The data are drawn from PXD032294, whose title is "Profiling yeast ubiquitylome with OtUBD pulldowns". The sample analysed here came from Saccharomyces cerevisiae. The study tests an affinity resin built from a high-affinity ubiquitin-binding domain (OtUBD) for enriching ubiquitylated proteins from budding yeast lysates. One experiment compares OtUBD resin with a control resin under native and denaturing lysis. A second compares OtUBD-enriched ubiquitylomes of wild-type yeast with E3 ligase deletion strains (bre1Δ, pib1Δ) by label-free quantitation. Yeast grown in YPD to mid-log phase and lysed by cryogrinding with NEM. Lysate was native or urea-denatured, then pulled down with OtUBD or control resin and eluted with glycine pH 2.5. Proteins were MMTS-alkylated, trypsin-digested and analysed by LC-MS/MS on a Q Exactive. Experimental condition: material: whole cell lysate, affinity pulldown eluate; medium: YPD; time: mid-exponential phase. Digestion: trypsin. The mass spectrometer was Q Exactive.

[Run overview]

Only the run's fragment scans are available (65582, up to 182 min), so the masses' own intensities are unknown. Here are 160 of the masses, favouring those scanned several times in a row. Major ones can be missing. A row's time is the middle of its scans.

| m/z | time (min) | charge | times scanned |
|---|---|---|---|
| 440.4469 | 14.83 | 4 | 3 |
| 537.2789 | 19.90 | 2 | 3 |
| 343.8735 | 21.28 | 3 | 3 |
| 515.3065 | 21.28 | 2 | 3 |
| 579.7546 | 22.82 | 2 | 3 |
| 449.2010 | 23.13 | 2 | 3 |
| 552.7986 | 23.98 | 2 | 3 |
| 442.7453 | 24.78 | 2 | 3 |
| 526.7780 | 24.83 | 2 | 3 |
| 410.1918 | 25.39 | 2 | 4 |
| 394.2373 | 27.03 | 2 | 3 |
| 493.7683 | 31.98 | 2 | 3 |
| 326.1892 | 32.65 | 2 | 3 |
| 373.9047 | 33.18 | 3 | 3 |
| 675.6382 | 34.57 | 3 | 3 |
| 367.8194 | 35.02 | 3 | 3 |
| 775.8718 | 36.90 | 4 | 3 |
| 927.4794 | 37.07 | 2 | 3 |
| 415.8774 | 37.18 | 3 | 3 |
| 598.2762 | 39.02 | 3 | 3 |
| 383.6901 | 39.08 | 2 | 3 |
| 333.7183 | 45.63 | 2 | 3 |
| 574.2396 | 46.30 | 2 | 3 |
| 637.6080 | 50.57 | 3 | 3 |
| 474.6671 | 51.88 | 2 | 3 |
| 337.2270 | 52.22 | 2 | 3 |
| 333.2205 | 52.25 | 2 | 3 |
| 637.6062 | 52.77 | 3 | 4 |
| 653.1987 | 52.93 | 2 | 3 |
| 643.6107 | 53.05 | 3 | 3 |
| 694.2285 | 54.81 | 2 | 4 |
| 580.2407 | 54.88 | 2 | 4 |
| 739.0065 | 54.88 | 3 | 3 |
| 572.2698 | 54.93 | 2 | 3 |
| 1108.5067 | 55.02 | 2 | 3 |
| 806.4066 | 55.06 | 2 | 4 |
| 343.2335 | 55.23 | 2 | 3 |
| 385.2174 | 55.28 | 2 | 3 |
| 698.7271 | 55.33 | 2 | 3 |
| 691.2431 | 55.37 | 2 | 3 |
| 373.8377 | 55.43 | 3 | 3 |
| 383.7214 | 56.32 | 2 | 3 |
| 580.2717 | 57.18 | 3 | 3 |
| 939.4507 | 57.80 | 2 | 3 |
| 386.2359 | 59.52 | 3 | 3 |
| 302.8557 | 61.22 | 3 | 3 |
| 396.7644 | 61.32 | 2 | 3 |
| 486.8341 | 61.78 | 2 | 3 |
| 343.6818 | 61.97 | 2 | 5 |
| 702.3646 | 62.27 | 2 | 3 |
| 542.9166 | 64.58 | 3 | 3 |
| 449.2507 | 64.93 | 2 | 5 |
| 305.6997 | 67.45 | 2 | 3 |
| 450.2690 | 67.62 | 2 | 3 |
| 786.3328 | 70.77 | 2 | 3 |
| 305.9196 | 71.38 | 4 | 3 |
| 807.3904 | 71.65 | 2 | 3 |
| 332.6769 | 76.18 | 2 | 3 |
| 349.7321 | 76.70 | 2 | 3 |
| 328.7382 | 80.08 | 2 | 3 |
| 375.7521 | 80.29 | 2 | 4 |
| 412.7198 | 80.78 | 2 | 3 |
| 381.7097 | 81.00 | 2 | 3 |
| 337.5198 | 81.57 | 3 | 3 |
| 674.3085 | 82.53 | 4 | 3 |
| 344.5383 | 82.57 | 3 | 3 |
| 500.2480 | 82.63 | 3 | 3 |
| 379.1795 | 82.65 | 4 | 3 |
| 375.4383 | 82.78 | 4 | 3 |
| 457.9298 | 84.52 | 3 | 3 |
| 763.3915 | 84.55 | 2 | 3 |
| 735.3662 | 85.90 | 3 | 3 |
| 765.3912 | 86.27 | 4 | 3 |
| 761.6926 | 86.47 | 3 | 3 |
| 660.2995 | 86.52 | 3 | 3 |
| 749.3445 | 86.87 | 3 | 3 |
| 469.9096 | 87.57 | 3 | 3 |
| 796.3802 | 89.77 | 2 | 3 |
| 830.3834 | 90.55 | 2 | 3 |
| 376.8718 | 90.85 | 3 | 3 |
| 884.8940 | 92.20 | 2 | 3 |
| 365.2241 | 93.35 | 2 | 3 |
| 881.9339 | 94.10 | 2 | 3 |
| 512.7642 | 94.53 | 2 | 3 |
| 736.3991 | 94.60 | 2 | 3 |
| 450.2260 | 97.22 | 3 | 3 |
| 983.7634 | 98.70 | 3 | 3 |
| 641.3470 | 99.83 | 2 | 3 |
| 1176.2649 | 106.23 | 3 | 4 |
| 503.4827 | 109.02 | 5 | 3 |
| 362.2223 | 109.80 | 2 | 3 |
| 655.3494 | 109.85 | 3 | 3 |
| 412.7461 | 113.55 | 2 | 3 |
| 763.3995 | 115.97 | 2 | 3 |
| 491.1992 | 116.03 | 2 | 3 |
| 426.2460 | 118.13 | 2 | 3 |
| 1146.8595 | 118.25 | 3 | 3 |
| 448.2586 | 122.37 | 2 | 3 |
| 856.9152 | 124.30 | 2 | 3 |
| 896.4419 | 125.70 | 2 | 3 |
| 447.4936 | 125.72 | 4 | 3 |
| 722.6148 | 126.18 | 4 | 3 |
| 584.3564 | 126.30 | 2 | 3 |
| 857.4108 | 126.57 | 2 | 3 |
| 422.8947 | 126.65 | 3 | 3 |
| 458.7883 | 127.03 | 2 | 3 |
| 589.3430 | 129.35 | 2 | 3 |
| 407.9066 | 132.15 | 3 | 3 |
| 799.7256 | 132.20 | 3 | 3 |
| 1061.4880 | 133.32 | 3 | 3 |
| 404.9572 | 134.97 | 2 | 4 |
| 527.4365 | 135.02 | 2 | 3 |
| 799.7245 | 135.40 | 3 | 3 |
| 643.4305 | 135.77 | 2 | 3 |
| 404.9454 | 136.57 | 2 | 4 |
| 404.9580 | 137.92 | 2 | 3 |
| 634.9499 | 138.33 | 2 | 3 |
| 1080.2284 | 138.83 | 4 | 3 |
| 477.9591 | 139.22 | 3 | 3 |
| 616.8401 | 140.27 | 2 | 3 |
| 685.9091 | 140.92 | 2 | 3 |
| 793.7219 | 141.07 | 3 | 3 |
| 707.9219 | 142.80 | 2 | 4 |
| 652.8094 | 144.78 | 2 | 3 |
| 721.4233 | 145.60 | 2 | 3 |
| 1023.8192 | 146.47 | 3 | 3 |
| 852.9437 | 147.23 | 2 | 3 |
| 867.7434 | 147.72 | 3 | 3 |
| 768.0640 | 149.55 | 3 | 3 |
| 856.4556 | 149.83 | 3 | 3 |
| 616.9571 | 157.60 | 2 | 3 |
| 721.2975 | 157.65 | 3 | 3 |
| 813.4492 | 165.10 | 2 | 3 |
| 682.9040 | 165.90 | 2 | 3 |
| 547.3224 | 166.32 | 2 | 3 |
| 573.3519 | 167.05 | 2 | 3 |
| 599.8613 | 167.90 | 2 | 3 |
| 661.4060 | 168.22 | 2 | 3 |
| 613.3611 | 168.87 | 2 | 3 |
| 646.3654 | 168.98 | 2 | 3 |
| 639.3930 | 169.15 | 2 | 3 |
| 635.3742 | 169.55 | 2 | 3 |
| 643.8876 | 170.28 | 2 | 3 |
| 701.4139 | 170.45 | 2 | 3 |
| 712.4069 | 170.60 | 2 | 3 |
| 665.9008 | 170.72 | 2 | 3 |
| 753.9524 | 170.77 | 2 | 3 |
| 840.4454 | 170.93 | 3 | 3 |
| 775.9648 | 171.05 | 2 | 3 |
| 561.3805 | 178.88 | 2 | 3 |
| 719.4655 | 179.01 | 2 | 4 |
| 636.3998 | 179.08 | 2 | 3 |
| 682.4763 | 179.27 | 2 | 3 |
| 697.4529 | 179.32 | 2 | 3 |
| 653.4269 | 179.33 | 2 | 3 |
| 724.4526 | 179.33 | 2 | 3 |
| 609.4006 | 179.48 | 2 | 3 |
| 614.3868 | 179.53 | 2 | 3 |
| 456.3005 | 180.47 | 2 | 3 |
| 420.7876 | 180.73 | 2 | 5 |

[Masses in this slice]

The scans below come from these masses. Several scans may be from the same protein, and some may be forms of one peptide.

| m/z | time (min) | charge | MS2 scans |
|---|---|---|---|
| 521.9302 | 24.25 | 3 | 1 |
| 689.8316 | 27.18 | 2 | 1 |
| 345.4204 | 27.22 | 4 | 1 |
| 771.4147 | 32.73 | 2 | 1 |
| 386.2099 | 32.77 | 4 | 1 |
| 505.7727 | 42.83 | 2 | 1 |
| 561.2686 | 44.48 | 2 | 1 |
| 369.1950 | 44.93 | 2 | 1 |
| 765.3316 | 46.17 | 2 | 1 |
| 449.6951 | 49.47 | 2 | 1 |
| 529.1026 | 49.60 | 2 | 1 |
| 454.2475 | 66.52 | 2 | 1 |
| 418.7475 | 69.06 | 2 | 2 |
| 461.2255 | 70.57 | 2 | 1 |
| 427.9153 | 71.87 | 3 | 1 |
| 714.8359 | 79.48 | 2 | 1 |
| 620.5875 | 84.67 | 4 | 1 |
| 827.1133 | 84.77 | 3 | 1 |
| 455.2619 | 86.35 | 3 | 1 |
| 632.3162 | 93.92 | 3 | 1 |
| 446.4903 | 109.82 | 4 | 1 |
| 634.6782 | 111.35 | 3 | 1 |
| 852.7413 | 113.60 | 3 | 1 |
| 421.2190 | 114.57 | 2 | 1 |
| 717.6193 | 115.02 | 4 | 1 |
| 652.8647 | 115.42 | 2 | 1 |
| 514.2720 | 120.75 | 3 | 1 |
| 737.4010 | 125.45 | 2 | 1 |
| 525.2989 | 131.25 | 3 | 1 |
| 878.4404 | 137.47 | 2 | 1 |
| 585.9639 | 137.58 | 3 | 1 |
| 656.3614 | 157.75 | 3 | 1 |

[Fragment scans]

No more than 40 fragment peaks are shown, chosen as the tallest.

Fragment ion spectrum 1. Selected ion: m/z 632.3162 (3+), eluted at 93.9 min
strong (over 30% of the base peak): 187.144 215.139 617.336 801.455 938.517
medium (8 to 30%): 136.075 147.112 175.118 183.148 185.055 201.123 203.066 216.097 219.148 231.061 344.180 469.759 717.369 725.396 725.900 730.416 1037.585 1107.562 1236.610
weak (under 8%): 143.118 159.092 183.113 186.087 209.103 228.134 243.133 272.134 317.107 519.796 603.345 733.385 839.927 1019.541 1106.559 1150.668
What each peak is: 175.118: y1, 617.336: y5, 730.416: y6, 801.455: y7, 938.517: y8, 469.759: y8^2, 1037.585: y9, 1150.668: y10, 725.396: y13^2, 231.061: b2, 272.134: y2-NH3, 203.066: a2, 183.113: internal-IS-H2O, 186.087: internal-NA, 201.123: internal-IS, 209.103: internal-HA, 216.097: internal-SQ, 228.134: internal-NL, 725.900: y13^2 isotope
Matches:
  DDSQNANLVHAISLQNR, 99%
From: Nucleus-vacuole junction protein 2 (NVJ2, Q06833)

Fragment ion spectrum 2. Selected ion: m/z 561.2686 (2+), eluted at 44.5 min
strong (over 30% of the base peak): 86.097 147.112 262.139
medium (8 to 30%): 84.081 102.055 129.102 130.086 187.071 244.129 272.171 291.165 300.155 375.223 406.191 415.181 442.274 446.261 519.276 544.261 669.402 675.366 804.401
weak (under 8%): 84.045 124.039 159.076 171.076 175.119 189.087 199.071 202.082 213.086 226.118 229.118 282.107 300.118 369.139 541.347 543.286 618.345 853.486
What each peak is: 147.112: y1, 291.165: y3, 406.191: y4, 519.276: y5, 618.345: y6, 675.366: y7, 804.401: y8, 129.102: y1-H2O, 130.086: y1-NH3, 199.071: b2-H2O, 300.118: b3-H2O, 102.055: a1, 189.087: a2, 84.045: imm E-H2O, 84.081: imm K-NH3, 86.097: imm L/I
Matches:
  ESTEGVLDGSK, 99%
From: Cruciform DNA-recognizing protein 1 (CRP1, P38845)

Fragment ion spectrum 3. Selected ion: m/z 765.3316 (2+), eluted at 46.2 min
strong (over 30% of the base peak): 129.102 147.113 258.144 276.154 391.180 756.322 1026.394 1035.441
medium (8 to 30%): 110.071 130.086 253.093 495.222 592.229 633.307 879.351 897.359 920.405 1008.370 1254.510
What each peak is: 147.113: y1, 276.154: y2, 391.180: y3, 633.307: y5, 920.405: y8, 1035.441: y9, 495.222: b4, 897.359: b8, 1026.394: b9, 1254.510: b11, 129.102: y1-H2O, 130.086: y1-NH3, 258.144: y2-H2O, 592.229: b5-H2O, 879.351: b8-H2O, 756.322: parent-H2O^2, 253.093: internal-DH, 110.071: imm H
Matches:
  ELDHDTADEIDEK, 99%
From: Nucleus-vacuole junction protein 2 (NVJ2, Q06833)

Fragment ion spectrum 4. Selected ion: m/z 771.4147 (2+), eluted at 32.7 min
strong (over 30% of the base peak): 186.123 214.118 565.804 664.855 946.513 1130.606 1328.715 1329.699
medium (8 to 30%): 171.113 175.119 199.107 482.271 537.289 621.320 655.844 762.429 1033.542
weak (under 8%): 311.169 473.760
What each peak is: 175.119: y1, 537.289: y4, 762.429: y6, 946.513: y8, 473.760: y8^2, 1033.542: y9, 1130.606: y10, 565.804: y10^2, 1328.715: y12, 664.855: y12^2, 214.118: b2, 311.169: b3, 655.844: y12-H2O^2, 186.123: a2, 171.113: internal-PT-CO, 199.107: internal-PT
Matches:
  NVPTPSPSPKPQHR, 99%
From: Fatty acid elongase 2 (ELO2, P25358)

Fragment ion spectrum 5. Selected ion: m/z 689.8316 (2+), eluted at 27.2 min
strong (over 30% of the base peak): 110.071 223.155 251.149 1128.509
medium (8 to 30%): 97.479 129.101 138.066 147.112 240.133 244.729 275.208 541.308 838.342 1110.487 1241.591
What each peak is: 147.112: y1, 275.208: y2, 541.308: y4, 1128.509: y9, 1241.591: y10, 251.149: b2, 838.342: b7, 129.101: y1-H2O, 1110.487: y9-H2O, 223.155: a2, 110.071: imm H
Matches:
  HIDELDDHEKK, 99%
From: Deoxyhypusine synthase (DYS1, P38791)

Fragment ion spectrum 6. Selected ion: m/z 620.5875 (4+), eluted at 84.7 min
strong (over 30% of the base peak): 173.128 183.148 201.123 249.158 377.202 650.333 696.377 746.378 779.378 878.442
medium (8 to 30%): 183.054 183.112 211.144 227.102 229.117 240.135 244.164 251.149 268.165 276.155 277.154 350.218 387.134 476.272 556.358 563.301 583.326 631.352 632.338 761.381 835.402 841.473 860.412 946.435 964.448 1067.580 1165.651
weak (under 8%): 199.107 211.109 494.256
What each peak is: 276.155: y2, 377.202: y3, 476.272: y4, 563.301: y5, 650.333: y6, 779.378: y7, 878.442: y8, 841.473: b7, 1067.580: b9, 696.377: b13^2, 211.109: b2-NH3, 173.128: internal-VT-CO, 183.112: internal-VT-H2O, 183.148: internal-PI-CO, 199.107: internal-PE-CO, 201.123: internal-VT, 211.144: internal-PI, 227.102: internal-PE, 229.117: internal-EV, 268.165: internal-PVA, 494.256: internal-PEPVA
Matches:
  LNKKEEVPEPVAGPIVESSVTEK, 99%
From: Cruciform DNA-recognizing protein 1 (CRP1, P38845)

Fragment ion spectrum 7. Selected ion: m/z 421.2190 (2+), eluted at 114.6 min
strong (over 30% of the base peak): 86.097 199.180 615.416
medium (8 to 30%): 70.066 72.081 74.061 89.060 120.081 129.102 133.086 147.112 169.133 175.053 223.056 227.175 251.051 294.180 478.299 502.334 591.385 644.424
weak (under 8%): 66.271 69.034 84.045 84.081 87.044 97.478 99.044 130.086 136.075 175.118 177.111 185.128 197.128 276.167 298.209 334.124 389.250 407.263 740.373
What each peak is: 147.112: y1, 294.180: y2, 407.263: y3, 478.299: y4, 591.385: y5, 740.373: y6, 251.051: b2, 129.102: y1-H2O, 130.086: y1-NH3, 276.167: y2-H2O, 389.250: y3-H2O, 74.061: a1, 223.056: a2, 185.128: internal-IA, 298.209: internal-IAI, 334.124: internal-C(+45.99)IA, 84.081: imm K-NH3, 86.097: imm L/I, 120.081: imm F
Matches:
  TC(+45.99)IAIFK, 99%
From: Nucleus-vacuole junction protein 2 (NVJ2, Q06833)

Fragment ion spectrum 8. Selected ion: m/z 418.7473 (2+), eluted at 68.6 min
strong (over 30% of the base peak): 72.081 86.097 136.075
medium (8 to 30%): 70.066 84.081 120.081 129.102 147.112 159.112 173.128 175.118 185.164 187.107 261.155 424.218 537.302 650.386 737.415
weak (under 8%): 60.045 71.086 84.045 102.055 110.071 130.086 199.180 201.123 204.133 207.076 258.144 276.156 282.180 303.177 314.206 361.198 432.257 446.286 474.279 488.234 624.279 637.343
What each peak is: 147.112: y1, 204.133: y2, 261.155: y3, 424.218: y4, 537.302: y5, 650.386: y6, 737.415: y7, 187.107: b2, 129.102: y1-H2O, 130.086: y1-NH3, 282.180: b3-H2O, 159.112: a2, 173.128: internal-SL-CO, 201.123: internal-SL, 314.206: internal-SLI, 60.045: imm S, 72.081: imm V, 84.081: imm K-NH3, 86.097: imm L/I, 136.075: imm Y
Matches:
  VSLIYGGK, 99%
From: Putative zinc metalloprotease TRE2 (TRE2, Q08693)
Further peaks fit a co-eluting peptide: RFGIYEPDEK (3+), giving 276.156: y2, 361.198: b3, 474.279: b4, 488.234: y4, 637.343: b5

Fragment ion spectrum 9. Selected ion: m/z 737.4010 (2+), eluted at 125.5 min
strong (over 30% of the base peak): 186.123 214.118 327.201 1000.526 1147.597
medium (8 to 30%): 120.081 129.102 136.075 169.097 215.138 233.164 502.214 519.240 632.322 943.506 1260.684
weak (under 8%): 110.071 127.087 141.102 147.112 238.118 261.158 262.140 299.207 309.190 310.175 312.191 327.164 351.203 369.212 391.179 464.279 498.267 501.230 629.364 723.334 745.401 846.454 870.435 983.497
What each peak is: 147.112: y1, 262.140: y2, 391.179: y3, 519.240: y4, 632.322: y5, 745.401: y6, 846.454: y7, 943.506: y8, 1000.526: y9, 1147.597: y10, 1260.684: y11, 214.118: b2, 327.201: b3, 129.102: y1-H2O, 501.230: y4-H2O, 502.214: y4-NH3, 983.497: y9-NH3, 309.190: b3-H2O, 310.175: b3-NH3, 186.123: a2, 299.207: a3, 215.138: internal-TL, 233.164: internal-LF-CO, 261.158: internal-LF, 312.191: internal-PTL, 369.212: internal-GPTL, 120.081: imm F
Matches:
  NVLFGPTLIQEDK, 99%
From: Putative zinc metalloprotease TRE2 (TRE2, Q08693)

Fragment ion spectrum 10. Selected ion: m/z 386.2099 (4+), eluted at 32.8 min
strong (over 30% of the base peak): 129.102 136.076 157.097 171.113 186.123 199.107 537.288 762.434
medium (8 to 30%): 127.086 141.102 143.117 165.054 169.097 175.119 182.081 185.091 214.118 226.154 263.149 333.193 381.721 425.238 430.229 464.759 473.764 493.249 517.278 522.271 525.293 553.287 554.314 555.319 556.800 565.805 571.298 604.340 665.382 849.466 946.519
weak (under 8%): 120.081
The same neutral mass as scan 4, at another charge and at about the same time. The peaks in common include scan 4's b2, y1, y4, y6, y8, y8^2 and y10^2.
What each peak is: 175.119: y1, 537.288: y4, 665.382: y5, 333.193: y5^2, 762.434: y6, 381.721: y6^2, 849.466: y7, 425.238: y7^2, 946.519: y8, 473.764: y8^2, 517.278: y9^2, 565.805: y10^2, 214.118: b2, 464.759: y8-H2O^2, 556.800: y10-H2O^2, 186.123: a2, 157.097: internal-PS-CO, 171.113: internal-PT-CO, 185.091: internal-PS, 199.107: internal-PT, 226.154: internal-PK
Matches:
  NVPTPSPSPKPQHR, 99%
From: Fatty acid elongase 2 (ELO2, P25358)

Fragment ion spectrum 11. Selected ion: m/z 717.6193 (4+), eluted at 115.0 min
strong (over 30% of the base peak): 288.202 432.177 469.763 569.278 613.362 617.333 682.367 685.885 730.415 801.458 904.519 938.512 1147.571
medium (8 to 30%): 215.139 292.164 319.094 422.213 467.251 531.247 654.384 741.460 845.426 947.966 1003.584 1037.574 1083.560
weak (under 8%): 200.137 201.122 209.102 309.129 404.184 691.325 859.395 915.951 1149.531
Compared with scan 1, this peptide measures about 972.52 Da heavier. Shared peaks include scan 1's y5, y6, y7, y8, y8^2 and y9.
What each peak is: 617.333: y5, 730.415: y6, 801.458: y7, 938.512: y8, 469.763: y8^2, 1037.574: y9, 947.966: y17^2, 309.129: b3, 422.213: b4, 569.278: b5, 682.367: b6, 845.426: b7, 859.395: b15^2, 915.951: b16^2, 201.122: internal-IS, 209.102: internal-HA, 292.164: internal-YK
Matches:
  HGNLFLYKDDSQNANLVHAISLQNR, 99%
From: Nucleus-vacuole junction protein 2 (NVJ2, Q06833)

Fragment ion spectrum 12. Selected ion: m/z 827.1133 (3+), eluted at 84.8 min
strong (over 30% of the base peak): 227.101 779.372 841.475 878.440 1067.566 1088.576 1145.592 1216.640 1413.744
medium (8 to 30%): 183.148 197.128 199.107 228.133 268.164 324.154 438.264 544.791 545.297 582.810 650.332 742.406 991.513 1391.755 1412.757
Same neutral mass as scan 6, at another charge and at about the same time. Shared peaks include that scan's b7, b9, y6, y7 and y8.
What each peak is: 650.332: y6, 779.372: y7, 878.440: y8, 991.513: y9, 1088.576: y10, 544.791: y10^2, 1145.592: y11, 1216.640: y12, 1412.757: y14, 228.133: b2, 742.406: b6, 841.475: b7, 1067.566: b9, 582.810: b10^2, 1391.755: b13, 545.297: y5-H2O, 197.128: internal-VP, 199.107: internal-PE-CO, 227.101: internal-PE, 268.164: internal-PVA, 324.154: internal-PEP
Matches:
  LNKKEEVPEPVAGPIVESSVTEK, 99%
From: Cruciform DNA-recognizing protein 1 (CRP1, P38845)

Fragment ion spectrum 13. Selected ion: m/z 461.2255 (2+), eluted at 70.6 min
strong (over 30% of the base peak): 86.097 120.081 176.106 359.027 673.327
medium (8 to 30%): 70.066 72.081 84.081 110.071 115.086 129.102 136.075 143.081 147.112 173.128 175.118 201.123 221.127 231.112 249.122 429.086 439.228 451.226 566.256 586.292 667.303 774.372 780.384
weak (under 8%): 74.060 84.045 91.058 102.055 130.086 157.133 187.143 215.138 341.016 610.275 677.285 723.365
What each peak is: 175.118: y1, 439.228: y3, 586.292: y4, 673.327: y5, 774.372: y6, 249.122: b2, 231.112: b2-H2O, 221.127: a2, 74.060: imm T, 120.081: imm F, 136.075: imm Y
Matches:
  FTSFYTR, 99%
From: Probable aminopeptidase YDR415C (YDR415C, Q04033)

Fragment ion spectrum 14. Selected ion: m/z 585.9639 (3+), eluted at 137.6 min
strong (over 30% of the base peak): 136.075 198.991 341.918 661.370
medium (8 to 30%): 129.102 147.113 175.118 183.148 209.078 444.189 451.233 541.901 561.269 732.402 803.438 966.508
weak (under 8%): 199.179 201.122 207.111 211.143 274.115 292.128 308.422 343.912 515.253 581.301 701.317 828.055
What each peak is: 175.118: y1, 451.233: y3, 661.370: y5, 732.402: y6, 803.438: y7, 966.508: y8, 561.269: b5, 444.189: b4-H2O, 183.148: internal-PL-CO, 201.122: internal-SL, 211.143: internal-PL, 292.128: internal-QY, 136.075: imm Y
Matches:
  M(+15.99)NSLVTQYAAPLFER, 99%
From: Fatty acid elongase 2 (ELO2, P25358)

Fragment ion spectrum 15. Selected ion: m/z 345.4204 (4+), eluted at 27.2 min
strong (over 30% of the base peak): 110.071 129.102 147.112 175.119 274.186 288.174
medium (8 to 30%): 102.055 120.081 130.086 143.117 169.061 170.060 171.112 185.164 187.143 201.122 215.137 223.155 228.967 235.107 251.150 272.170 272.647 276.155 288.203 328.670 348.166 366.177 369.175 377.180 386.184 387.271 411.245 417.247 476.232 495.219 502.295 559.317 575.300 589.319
What each peak is: 147.112: y1, 328.670: y5^2, 386.184: y6^2, 251.150: b2, 366.177: b3, 495.219: b4, 129.102: y1-H2O, 130.086: y1-NH3, 377.180: y6-H2O^2, 348.166: b3-H2O, 223.155: a2, 102.055: imm E, 110.071: imm H
Matches:
  HIDELDDHEKK, 99%
From: Deoxyhypusine synthase (DYS1, P38791)

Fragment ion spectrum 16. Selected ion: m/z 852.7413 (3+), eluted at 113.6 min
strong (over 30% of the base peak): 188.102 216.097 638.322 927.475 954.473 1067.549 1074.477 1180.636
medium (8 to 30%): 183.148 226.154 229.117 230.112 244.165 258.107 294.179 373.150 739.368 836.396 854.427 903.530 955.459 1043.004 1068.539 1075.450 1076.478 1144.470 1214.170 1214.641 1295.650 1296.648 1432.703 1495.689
What each peak is: 638.322: y5, 739.368: y6, 954.473: y8, 1067.549: y9, 1180.636: y10, 1295.650: y11, 1432.703: y12, 216.097: b2, 836.396: y7-NH3, 188.102: a2, 229.117: internal-DI, 230.112: internal-TQ, 258.107: internal-QE, 1296.648: y11 isotope
Matches:
  NTQEFNYVQHDILTNTTAQYR, 90%
From: Actin-regulating kinase PRK1 (PRK1, P40494)

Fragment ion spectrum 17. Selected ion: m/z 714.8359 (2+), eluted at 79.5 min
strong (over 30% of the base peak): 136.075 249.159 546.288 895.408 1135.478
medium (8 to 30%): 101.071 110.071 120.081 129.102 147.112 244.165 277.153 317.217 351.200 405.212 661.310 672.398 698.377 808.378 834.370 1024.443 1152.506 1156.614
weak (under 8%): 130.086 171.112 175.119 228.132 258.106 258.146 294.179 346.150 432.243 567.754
What each peak is: 147.112: y1, 317.217: y3, 432.243: y4, 546.288: y5, 661.310: y6, 808.378: y7, 895.408: y8, 1024.443: y9, 1152.506: y10, 277.153: b2, 405.212: b3, 129.102: y1-H2O, 130.086: y1-NH3, 1135.478: y10-NH3, 567.754: y10-H2O^2, 249.159: a2, 171.112: internal-GL, 258.106: internal-QE, 101.071: imm Q, 120.081: imm F, 136.075: imm Y
Matches:
  YIQESFDNN(+0.98)GLK, 98%
From: Putative zinc metalloprotease TRE2 (TRE2, Q08693)

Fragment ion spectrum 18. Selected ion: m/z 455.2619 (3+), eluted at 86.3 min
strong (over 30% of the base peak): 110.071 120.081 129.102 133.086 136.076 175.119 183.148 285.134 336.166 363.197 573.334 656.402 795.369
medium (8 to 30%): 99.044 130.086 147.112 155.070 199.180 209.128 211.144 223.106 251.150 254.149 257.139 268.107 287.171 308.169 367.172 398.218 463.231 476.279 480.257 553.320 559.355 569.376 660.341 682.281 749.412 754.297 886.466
What each peak is: 175.119: y1, 363.197: y3, 476.279: y4, 573.334: y5, 287.171: y5^2, 367.172: b3, 480.257: b4, 463.231: b4-NH3, 660.341: b6-H2O, 110.071: imm H
Matches:
  QTHIPTIPISTR, 99%
From: Putative zinc metalloprotease TRE2 (TRE2, Q08693)

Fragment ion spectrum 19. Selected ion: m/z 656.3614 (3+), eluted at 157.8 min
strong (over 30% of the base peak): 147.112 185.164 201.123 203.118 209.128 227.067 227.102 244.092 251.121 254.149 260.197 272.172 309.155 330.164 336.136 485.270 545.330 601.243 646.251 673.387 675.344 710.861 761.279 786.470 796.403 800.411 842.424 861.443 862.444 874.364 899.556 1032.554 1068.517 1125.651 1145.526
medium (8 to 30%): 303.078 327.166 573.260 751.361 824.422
What each peak is: 147.112: y1, 260.197: y2, 545.330: y5, 673.387: y6, 786.470: y7, 899.556: y8, 1125.651: y10, 601.243: b5, 842.424: b7, 1068.517: b9, 227.067: b2-H2O, 824.422: b7-H2O, 796.403: b14-NH3^2, 330.164: a3, 485.270: internal-INEK
Matches:
  (+42.01)-SDINEKLPELLQDAVLK, 99%
From: Deoxyhypusine synthase (DYS1, P38791)

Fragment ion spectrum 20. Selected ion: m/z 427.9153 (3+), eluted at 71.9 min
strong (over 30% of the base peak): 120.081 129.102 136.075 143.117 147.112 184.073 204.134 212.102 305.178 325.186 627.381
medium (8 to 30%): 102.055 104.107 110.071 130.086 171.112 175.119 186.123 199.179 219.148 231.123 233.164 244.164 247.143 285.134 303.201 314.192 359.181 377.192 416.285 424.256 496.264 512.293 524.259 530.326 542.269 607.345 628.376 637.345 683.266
What each peak is: 147.112: y1, 204.134: y2, 303.201: y3, 416.285: y4, 530.326: y5, 627.381: y6, 314.192: y6^2, 542.269: b4, 129.102: y1-H2O, 130.086: y1-NH3, 186.123: y2-H2O, 377.192: b3-H2O, 524.259: b4-H2O, 637.345: b5-H2O, 102.055: a1, 212.102: internal-PN, 285.134: internal-HF, 325.186: internal-IPN, 424.256: internal-PNIV, 110.071: imm H, 120.081: imm F
Matches:
  EKHFIPNIVGK, 99%
From: Putative zinc metalloprotease TRE2 (TRE2, Q08693)

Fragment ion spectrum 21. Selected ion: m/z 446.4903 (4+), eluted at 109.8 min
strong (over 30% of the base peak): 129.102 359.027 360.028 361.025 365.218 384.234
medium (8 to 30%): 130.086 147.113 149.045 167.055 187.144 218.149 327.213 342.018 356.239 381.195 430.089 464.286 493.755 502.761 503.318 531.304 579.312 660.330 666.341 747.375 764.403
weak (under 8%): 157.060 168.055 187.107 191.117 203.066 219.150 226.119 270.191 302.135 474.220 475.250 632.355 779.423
What each peak is: 147.113: y1, 218.149: y2, 365.218: y3, 464.286: y4, 579.312: y5, 666.341: y6, 779.423: y7, 270.191: b2, 327.213: b3, 384.234: b4, 531.304: b5, 632.355: b6, 747.375: b7, 502.761: b9^2, 660.330: b12^2, 129.102: y1-H2O, 130.086: y1-NH3, 493.755: b9-H2O^2, 356.239: a4, 203.066: internal-SD, 302.135: internal-SDV, 474.220: internal-TDKE
Matches:
  RLGGFTDKEISDVFAK, 99%
From: 6-phosphogluconate dehydrogenase, decarboxylating 1 (GND1, P38720)

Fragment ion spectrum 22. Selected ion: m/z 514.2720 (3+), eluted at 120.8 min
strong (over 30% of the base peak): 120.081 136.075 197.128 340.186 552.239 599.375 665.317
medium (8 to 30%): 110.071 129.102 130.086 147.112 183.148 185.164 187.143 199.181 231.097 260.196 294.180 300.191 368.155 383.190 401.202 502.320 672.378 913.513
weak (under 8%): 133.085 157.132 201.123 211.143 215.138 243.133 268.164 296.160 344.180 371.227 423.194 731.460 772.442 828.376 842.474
What each peak is: 147.112: y1, 260.196: y2, 502.320: y4, 599.375: y5, 300.191: y5^2, 423.194: b4, 552.239: b5, 665.317: b6, 828.376: b7, 129.102: y1-H2O, 130.086: y1-NH3, 371.227: y3-H2O, 183.148: internal-PL-CO, 211.143: internal-PL, 215.138: internal-EI-CO, 243.133: internal-EI, 340.186: internal-PLE, 110.071: imm H, 136.075: imm Y
Matches:
  DGLHEIYNPLEIK, 99%
From: Glucose N-acetyltransferase 1 (GNT1, Q12096)

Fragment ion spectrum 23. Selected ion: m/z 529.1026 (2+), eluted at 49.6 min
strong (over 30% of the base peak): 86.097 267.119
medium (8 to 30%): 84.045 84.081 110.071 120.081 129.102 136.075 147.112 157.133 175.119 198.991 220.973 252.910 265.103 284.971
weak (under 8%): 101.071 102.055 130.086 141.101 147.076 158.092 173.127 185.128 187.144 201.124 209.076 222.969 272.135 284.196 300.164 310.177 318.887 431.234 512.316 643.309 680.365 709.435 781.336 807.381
What each peak is: none made
Matches: unknown

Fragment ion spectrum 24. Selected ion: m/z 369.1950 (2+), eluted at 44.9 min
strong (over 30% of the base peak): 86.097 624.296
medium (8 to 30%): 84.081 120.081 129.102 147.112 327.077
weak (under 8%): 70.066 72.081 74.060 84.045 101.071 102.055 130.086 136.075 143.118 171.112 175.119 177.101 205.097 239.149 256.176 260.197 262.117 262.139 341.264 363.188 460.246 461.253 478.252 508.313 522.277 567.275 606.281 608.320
What each peak is: 147.112: y1, 262.139: y2, 363.188: y3, 567.275: y5, 624.296: y6, 171.112: b2, 129.102: y1-H2O, 130.086: y1-NH3, 606.281: y6-H2O, 143.118: a2, 177.101: internal-GF-CO, 205.097: internal-GF, 262.117: internal-GGF, 74.060: imm T, 84.081: imm K-NH3, 86.097: imm L/I, 120.081: imm F
Matches:
  LGGFTDK, 99%
From: 6-phosphogluconate dehydrogenase, decarboxylating 1 (GND1, P38720)

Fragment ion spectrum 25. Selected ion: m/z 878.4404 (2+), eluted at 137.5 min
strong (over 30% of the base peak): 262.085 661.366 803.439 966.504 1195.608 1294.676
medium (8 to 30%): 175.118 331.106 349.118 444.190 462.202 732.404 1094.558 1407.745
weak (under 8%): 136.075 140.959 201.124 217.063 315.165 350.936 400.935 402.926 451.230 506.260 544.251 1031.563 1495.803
Same neutral mass as scan 14, in a different charge state and at about the same time. Recurring here: that scan's y1, y3, y5, y6, y7 and y8.
What each peak is: 175.118: y1, 451.230: y3, 661.366: y5, 732.404: y6, 803.439: y7, 966.504: y8, 1094.558: y9, 1195.608: y10, 1294.676: y11, 262.085: b2, 349.118: b3, 462.202: b4, 331.106: b3-H2O, 444.190: b4-H2O, 201.124: internal-SL, 315.165: internal-NSL, 136.075: imm Y
Matches:
  M(+15.99)NSLVTQYAAPLFER, 99%
From: Fatty acid elongase 2 (ELO2, P25358)

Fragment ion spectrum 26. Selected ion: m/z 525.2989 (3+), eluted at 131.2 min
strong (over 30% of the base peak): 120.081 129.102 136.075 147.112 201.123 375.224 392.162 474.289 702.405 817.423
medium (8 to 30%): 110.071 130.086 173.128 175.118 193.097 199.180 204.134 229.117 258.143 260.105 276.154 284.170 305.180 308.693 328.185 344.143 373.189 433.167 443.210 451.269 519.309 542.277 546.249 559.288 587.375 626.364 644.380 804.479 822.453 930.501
What each peak is: 147.112: y1, 276.154: y2, 375.224: y3, 474.289: y4, 587.375: y5, 702.405: y6, 817.423: y7, 930.501: y8, 644.380: b6, 129.102: y1-H2O, 130.086: y1-NH3, 258.143: y2-H2O, 559.288: y10-NH3^2, 626.364: b6-H2O, 201.123: internal-LD-CO, 229.117: internal-LD, 328.185: internal-DLV, 344.143: internal-LDD, 443.210: internal-DDLV, 120.081: imm F
Matches:
  IKTPGFLDDLVVEK, 99%
From: Nucleus-vacuole junction protein 2 (NVJ2, Q06833)

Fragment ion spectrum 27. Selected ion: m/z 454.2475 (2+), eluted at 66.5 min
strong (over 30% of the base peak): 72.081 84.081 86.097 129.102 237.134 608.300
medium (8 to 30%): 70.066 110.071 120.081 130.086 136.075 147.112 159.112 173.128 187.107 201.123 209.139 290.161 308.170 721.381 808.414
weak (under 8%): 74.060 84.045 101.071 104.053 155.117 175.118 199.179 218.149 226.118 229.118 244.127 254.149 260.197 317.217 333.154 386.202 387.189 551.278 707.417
What each peak is: 147.112: y1, 551.278: y4, 608.300: y5, 721.381: y6, 808.414: y7, 187.107: b2, 129.102: y1-H2O, 130.086: y1-NH3, 386.202: y3-H2O, 387.189: y3-NH3, 159.112: a2, 173.128: internal-SI-CO, 201.123: internal-SI, 333.154: internal-GFQ, 72.081: imm V, 84.045: imm E-H2O, 84.081: imm K-NH3, 86.097: imm L/I, 101.071: imm Q, 120.081: imm F
Matches:
  VSIGFQEK, 99%
From: Putative zinc metalloprotease TRE2 (TRE2, Q08693)

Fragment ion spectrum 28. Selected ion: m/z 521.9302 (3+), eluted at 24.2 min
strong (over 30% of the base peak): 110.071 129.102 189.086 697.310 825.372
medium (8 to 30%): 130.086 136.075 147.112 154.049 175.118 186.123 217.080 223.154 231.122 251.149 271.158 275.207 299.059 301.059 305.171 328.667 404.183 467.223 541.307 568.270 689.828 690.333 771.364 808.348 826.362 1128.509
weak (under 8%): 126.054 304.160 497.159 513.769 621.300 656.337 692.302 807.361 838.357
Relative to scan 5, this peptide measures about 185.12 Da heavier. Recurring here: scan 5's y1, y2, y4 and y9.
What each peak is: 147.112: y1, 275.207: y2, 541.307: y4, 271.158: y4^2, 656.337: y5, 328.667: y5^2, 771.364: y6, 1128.509: y9, 621.300: y10^2, 689.828: y11^2, 186.123: b2, 129.102: y1-H2O, 130.086: y1-NH3, 305.171: b3-H2O, 497.159: internal-DDHE, 110.071: imm H, 690.333: y11^2 isotope
Matches:
  GKHIDELDDHEKK, 99%
From: Deoxyhypusine synthase (DYS1, P38791)

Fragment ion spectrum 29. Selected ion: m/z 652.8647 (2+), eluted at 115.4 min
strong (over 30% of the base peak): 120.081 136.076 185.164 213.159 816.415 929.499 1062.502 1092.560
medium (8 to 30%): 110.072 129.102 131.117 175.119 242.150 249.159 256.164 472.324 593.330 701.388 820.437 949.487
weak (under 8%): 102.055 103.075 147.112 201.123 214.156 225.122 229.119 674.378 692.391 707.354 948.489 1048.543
What each peak is: 175.119: y1, 472.324: y4, 701.388: y6, 816.415: y7, 929.499: y8, 1092.560: y9, 213.159: b2, 185.164: a2, 201.123: internal-LD-CO, 229.119: internal-LD, 136.076: imm Y
Matches:
  VIYLDNDAILR, 99%
From: Glucose N-acetyltransferase 1 (GNT1, Q12096)

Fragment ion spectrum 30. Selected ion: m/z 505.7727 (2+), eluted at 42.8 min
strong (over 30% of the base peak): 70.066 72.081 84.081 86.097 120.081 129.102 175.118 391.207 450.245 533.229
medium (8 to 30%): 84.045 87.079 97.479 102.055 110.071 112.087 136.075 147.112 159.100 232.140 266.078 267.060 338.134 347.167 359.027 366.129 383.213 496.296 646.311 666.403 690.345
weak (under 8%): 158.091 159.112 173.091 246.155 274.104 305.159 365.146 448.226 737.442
What each peak is: 175.118: y1, 246.155: y2, 383.213: y3, 496.296: y4, 666.403: y6, 737.442: y7, 274.104: b3, 158.091: y1-NH3, 84.045: imm E-H2O, 86.097: imm L/I, 102.055: imm E, 110.071: imm H, 112.087: imm R-NH3
Matches:
  SGEAGILHAR, 99%
From: Actin-regulating kinase PRK1 (PRK1, P40494)

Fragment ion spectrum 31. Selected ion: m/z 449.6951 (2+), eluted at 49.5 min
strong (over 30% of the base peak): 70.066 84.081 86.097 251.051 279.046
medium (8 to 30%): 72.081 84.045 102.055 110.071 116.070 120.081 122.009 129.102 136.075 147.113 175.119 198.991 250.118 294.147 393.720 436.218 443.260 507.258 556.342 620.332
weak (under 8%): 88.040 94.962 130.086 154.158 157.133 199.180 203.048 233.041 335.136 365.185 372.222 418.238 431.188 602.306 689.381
What each peak is: 147.113: y1, 294.147: y2, 365.185: y3, 436.218: y4, 507.258: y5, 620.332: y6, 279.046: b2, 129.102: y1-H2O, 130.086: y1-NH3, 372.222: y4-CH4SO, 443.260: y5-CH4SO, 556.342: y6-CH4SO, 122.009: a1, 251.051: a2, 84.045: imm E-H2O, 84.081: imm K-NH3, 86.097: imm L/I, 102.055: imm E
Matches:
  C(+45.99)ELAAAM(+15.99)K, 99%
From: Lysozyme C (LYZ, P00698, Gallus gallus), a common contaminant

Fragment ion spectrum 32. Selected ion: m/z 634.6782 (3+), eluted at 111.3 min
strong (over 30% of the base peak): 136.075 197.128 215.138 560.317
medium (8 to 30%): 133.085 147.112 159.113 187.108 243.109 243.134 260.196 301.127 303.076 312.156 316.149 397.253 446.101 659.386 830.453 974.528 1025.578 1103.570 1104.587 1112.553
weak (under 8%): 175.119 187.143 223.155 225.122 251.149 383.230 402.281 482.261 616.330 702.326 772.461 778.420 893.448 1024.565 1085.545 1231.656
What each peak is: 147.112: y1, 260.196: y2, 397.253: y3, 560.317: y4, 659.386: y5, 772.461: y6, 974.528: y8, 1103.570: y9, 1231.656: y10, 616.330: y10^2, 830.453: y14^2, 243.134: b2, 1085.545: y9-H2O, 778.420: y13-NH3^2, 225.122: b2-H2O, 312.156: b3-H2O, 1112.553: b10-H2O, 215.138: a2, 159.113: internal-SV-CO, 187.108: internal-SV, 223.155: internal-HI-CO, 251.149: internal-HI, 301.127: internal-YH, 316.149: internal-SVE, 136.075: imm Y
Matches:
  EISVELKESDLVYHIK, 99%
From: NEDD8-like protein RUB1 (RUB1, Q03919)

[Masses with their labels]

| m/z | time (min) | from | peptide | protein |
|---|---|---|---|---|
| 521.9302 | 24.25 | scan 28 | GKHIDELDDHEKK | DYS1 |
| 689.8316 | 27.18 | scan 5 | HIDELDDHEKK | DYS1 |
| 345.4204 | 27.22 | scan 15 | HIDELDDHEKK | DYS1 |
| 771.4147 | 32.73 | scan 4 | NVPTPSPSPKPQHR | ELO2 |
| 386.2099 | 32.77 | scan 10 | NVPTPSPSPKPQHR | ELO2 |
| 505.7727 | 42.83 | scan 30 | SGEAGILHAR | PRK1 |
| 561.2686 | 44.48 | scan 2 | ESTEGVLDGSK | CRP1 |
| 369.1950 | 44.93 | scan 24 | LGGFTDK | GND1 |
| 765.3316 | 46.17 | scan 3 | ELDHDTADEIDEK | NVJ2 |
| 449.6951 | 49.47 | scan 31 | C(+45.99)ELAAAM(+15.99)K | LYZ of Gallus gallus, a contaminant |
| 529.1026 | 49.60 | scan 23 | no label | - |
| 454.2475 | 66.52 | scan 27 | VSIGFQEK | TRE2 |
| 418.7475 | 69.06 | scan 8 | VSLIYGGK | TRE2 |
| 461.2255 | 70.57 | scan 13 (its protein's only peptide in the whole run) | FTSFYTR | YDR415C (rests on one peptide) |
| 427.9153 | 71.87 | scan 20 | EKHFIPNIVGK | TRE2 |
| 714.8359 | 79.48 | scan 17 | YIQESFDNN(+0.98)GLK | TRE2 |
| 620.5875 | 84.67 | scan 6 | LNKKEEVPEPVAGPIVESSVTEK | CRP1 |
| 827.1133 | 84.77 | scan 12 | LNKKEEVPEPVAGPIVESSVTEK | CRP1 |
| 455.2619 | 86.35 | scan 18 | QTHIPTIPISTR | TRE2 |
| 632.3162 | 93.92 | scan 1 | DDSQNANLVHAISLQNR | NVJ2 |
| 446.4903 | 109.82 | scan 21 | RLGGFTDKEISDVFAK | GND1 |
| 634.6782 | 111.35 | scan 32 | EISVELKESDLVYHIK | RUB1 |
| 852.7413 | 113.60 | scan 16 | NTQEFNYVQHDILTNTTAQYR | PRK1 |
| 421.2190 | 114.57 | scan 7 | TC(+45.99)IAIFK | NVJ2 |
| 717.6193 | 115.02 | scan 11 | HGNLFLYKDDSQNANLVHAISLQNR | NVJ2 |
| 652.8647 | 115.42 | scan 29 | VIYLDNDAILR | GNT1 |
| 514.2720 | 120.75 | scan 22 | DGLHEIYNPLEIK | GNT1 |
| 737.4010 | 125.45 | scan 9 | NVLFGPTLIQEDK | TRE2 |
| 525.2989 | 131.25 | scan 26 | IKTPGFLDDLVVEK | NVJ2 |
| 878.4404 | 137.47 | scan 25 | M(+15.99)NSLVTQYAAPLFER | ELO2 |
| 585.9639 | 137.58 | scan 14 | M(+15.99)NSLVTQYAAPLFER | ELO2 |
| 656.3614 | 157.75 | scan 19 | (+42.01)-SDINEKLPELLQDAVLK | DYS1 |

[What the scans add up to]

- Scans 1, 3, 7, 11 and 26: 5 peptides of Nucleus-vacuole junction protein 2 (NVJ2, Q06833). These scans cover residues 43-55, 138-162, 188-194 and 343-356 of its 770 residues.
- Scans 2, 6 and 12: 2 peptides of Cruciform DNA-recognizing protein 1 (CRP1, P38845). These scans cover residues 248-270 and 342-352 of its 465 residues.
- Scans 4, 10, 14 and 25: 2 peptides of Fatty acid elongase 2 (ELO2, P25358). These scans cover residues 1-15 and 331-344 of its 347 residues.
- Scans 5, 15, 19 and 28: 3 peptides of Deoxyhypusine synthase (DYS1, P38791). These scans cover residues 2-18 and 77-89 of its 387 residues.
- Scans 8, 9, 17, 18, 20 and 27: 6 peptides of Putative zinc metalloprotease TRE2 (TRE2, Q08693). These scans cover residues 79-86, 201-212, 262-269, 364-375, 419-429 and 742-754 of its 809 residues.
- Scans 16 and 30: 2 peptides of Actin-regulating kinase PRK1 (PRK1, P40494). These scans cover residues 189-209 and 248-257 of its 810 residues.
- Scans 21 and 24: 2 peptides of 6-phosphogluconate dehydrogenase, decarboxylating 1 (GND1, P38720). These scans cover residues 205-220 of its 489 residues.
- Scans 22 and 29: 2 peptides of Glucose N-acetyltransferase 1 (GNT1, Q12096). These scans cover residues 50-62 and 194-204 of its 491 residues.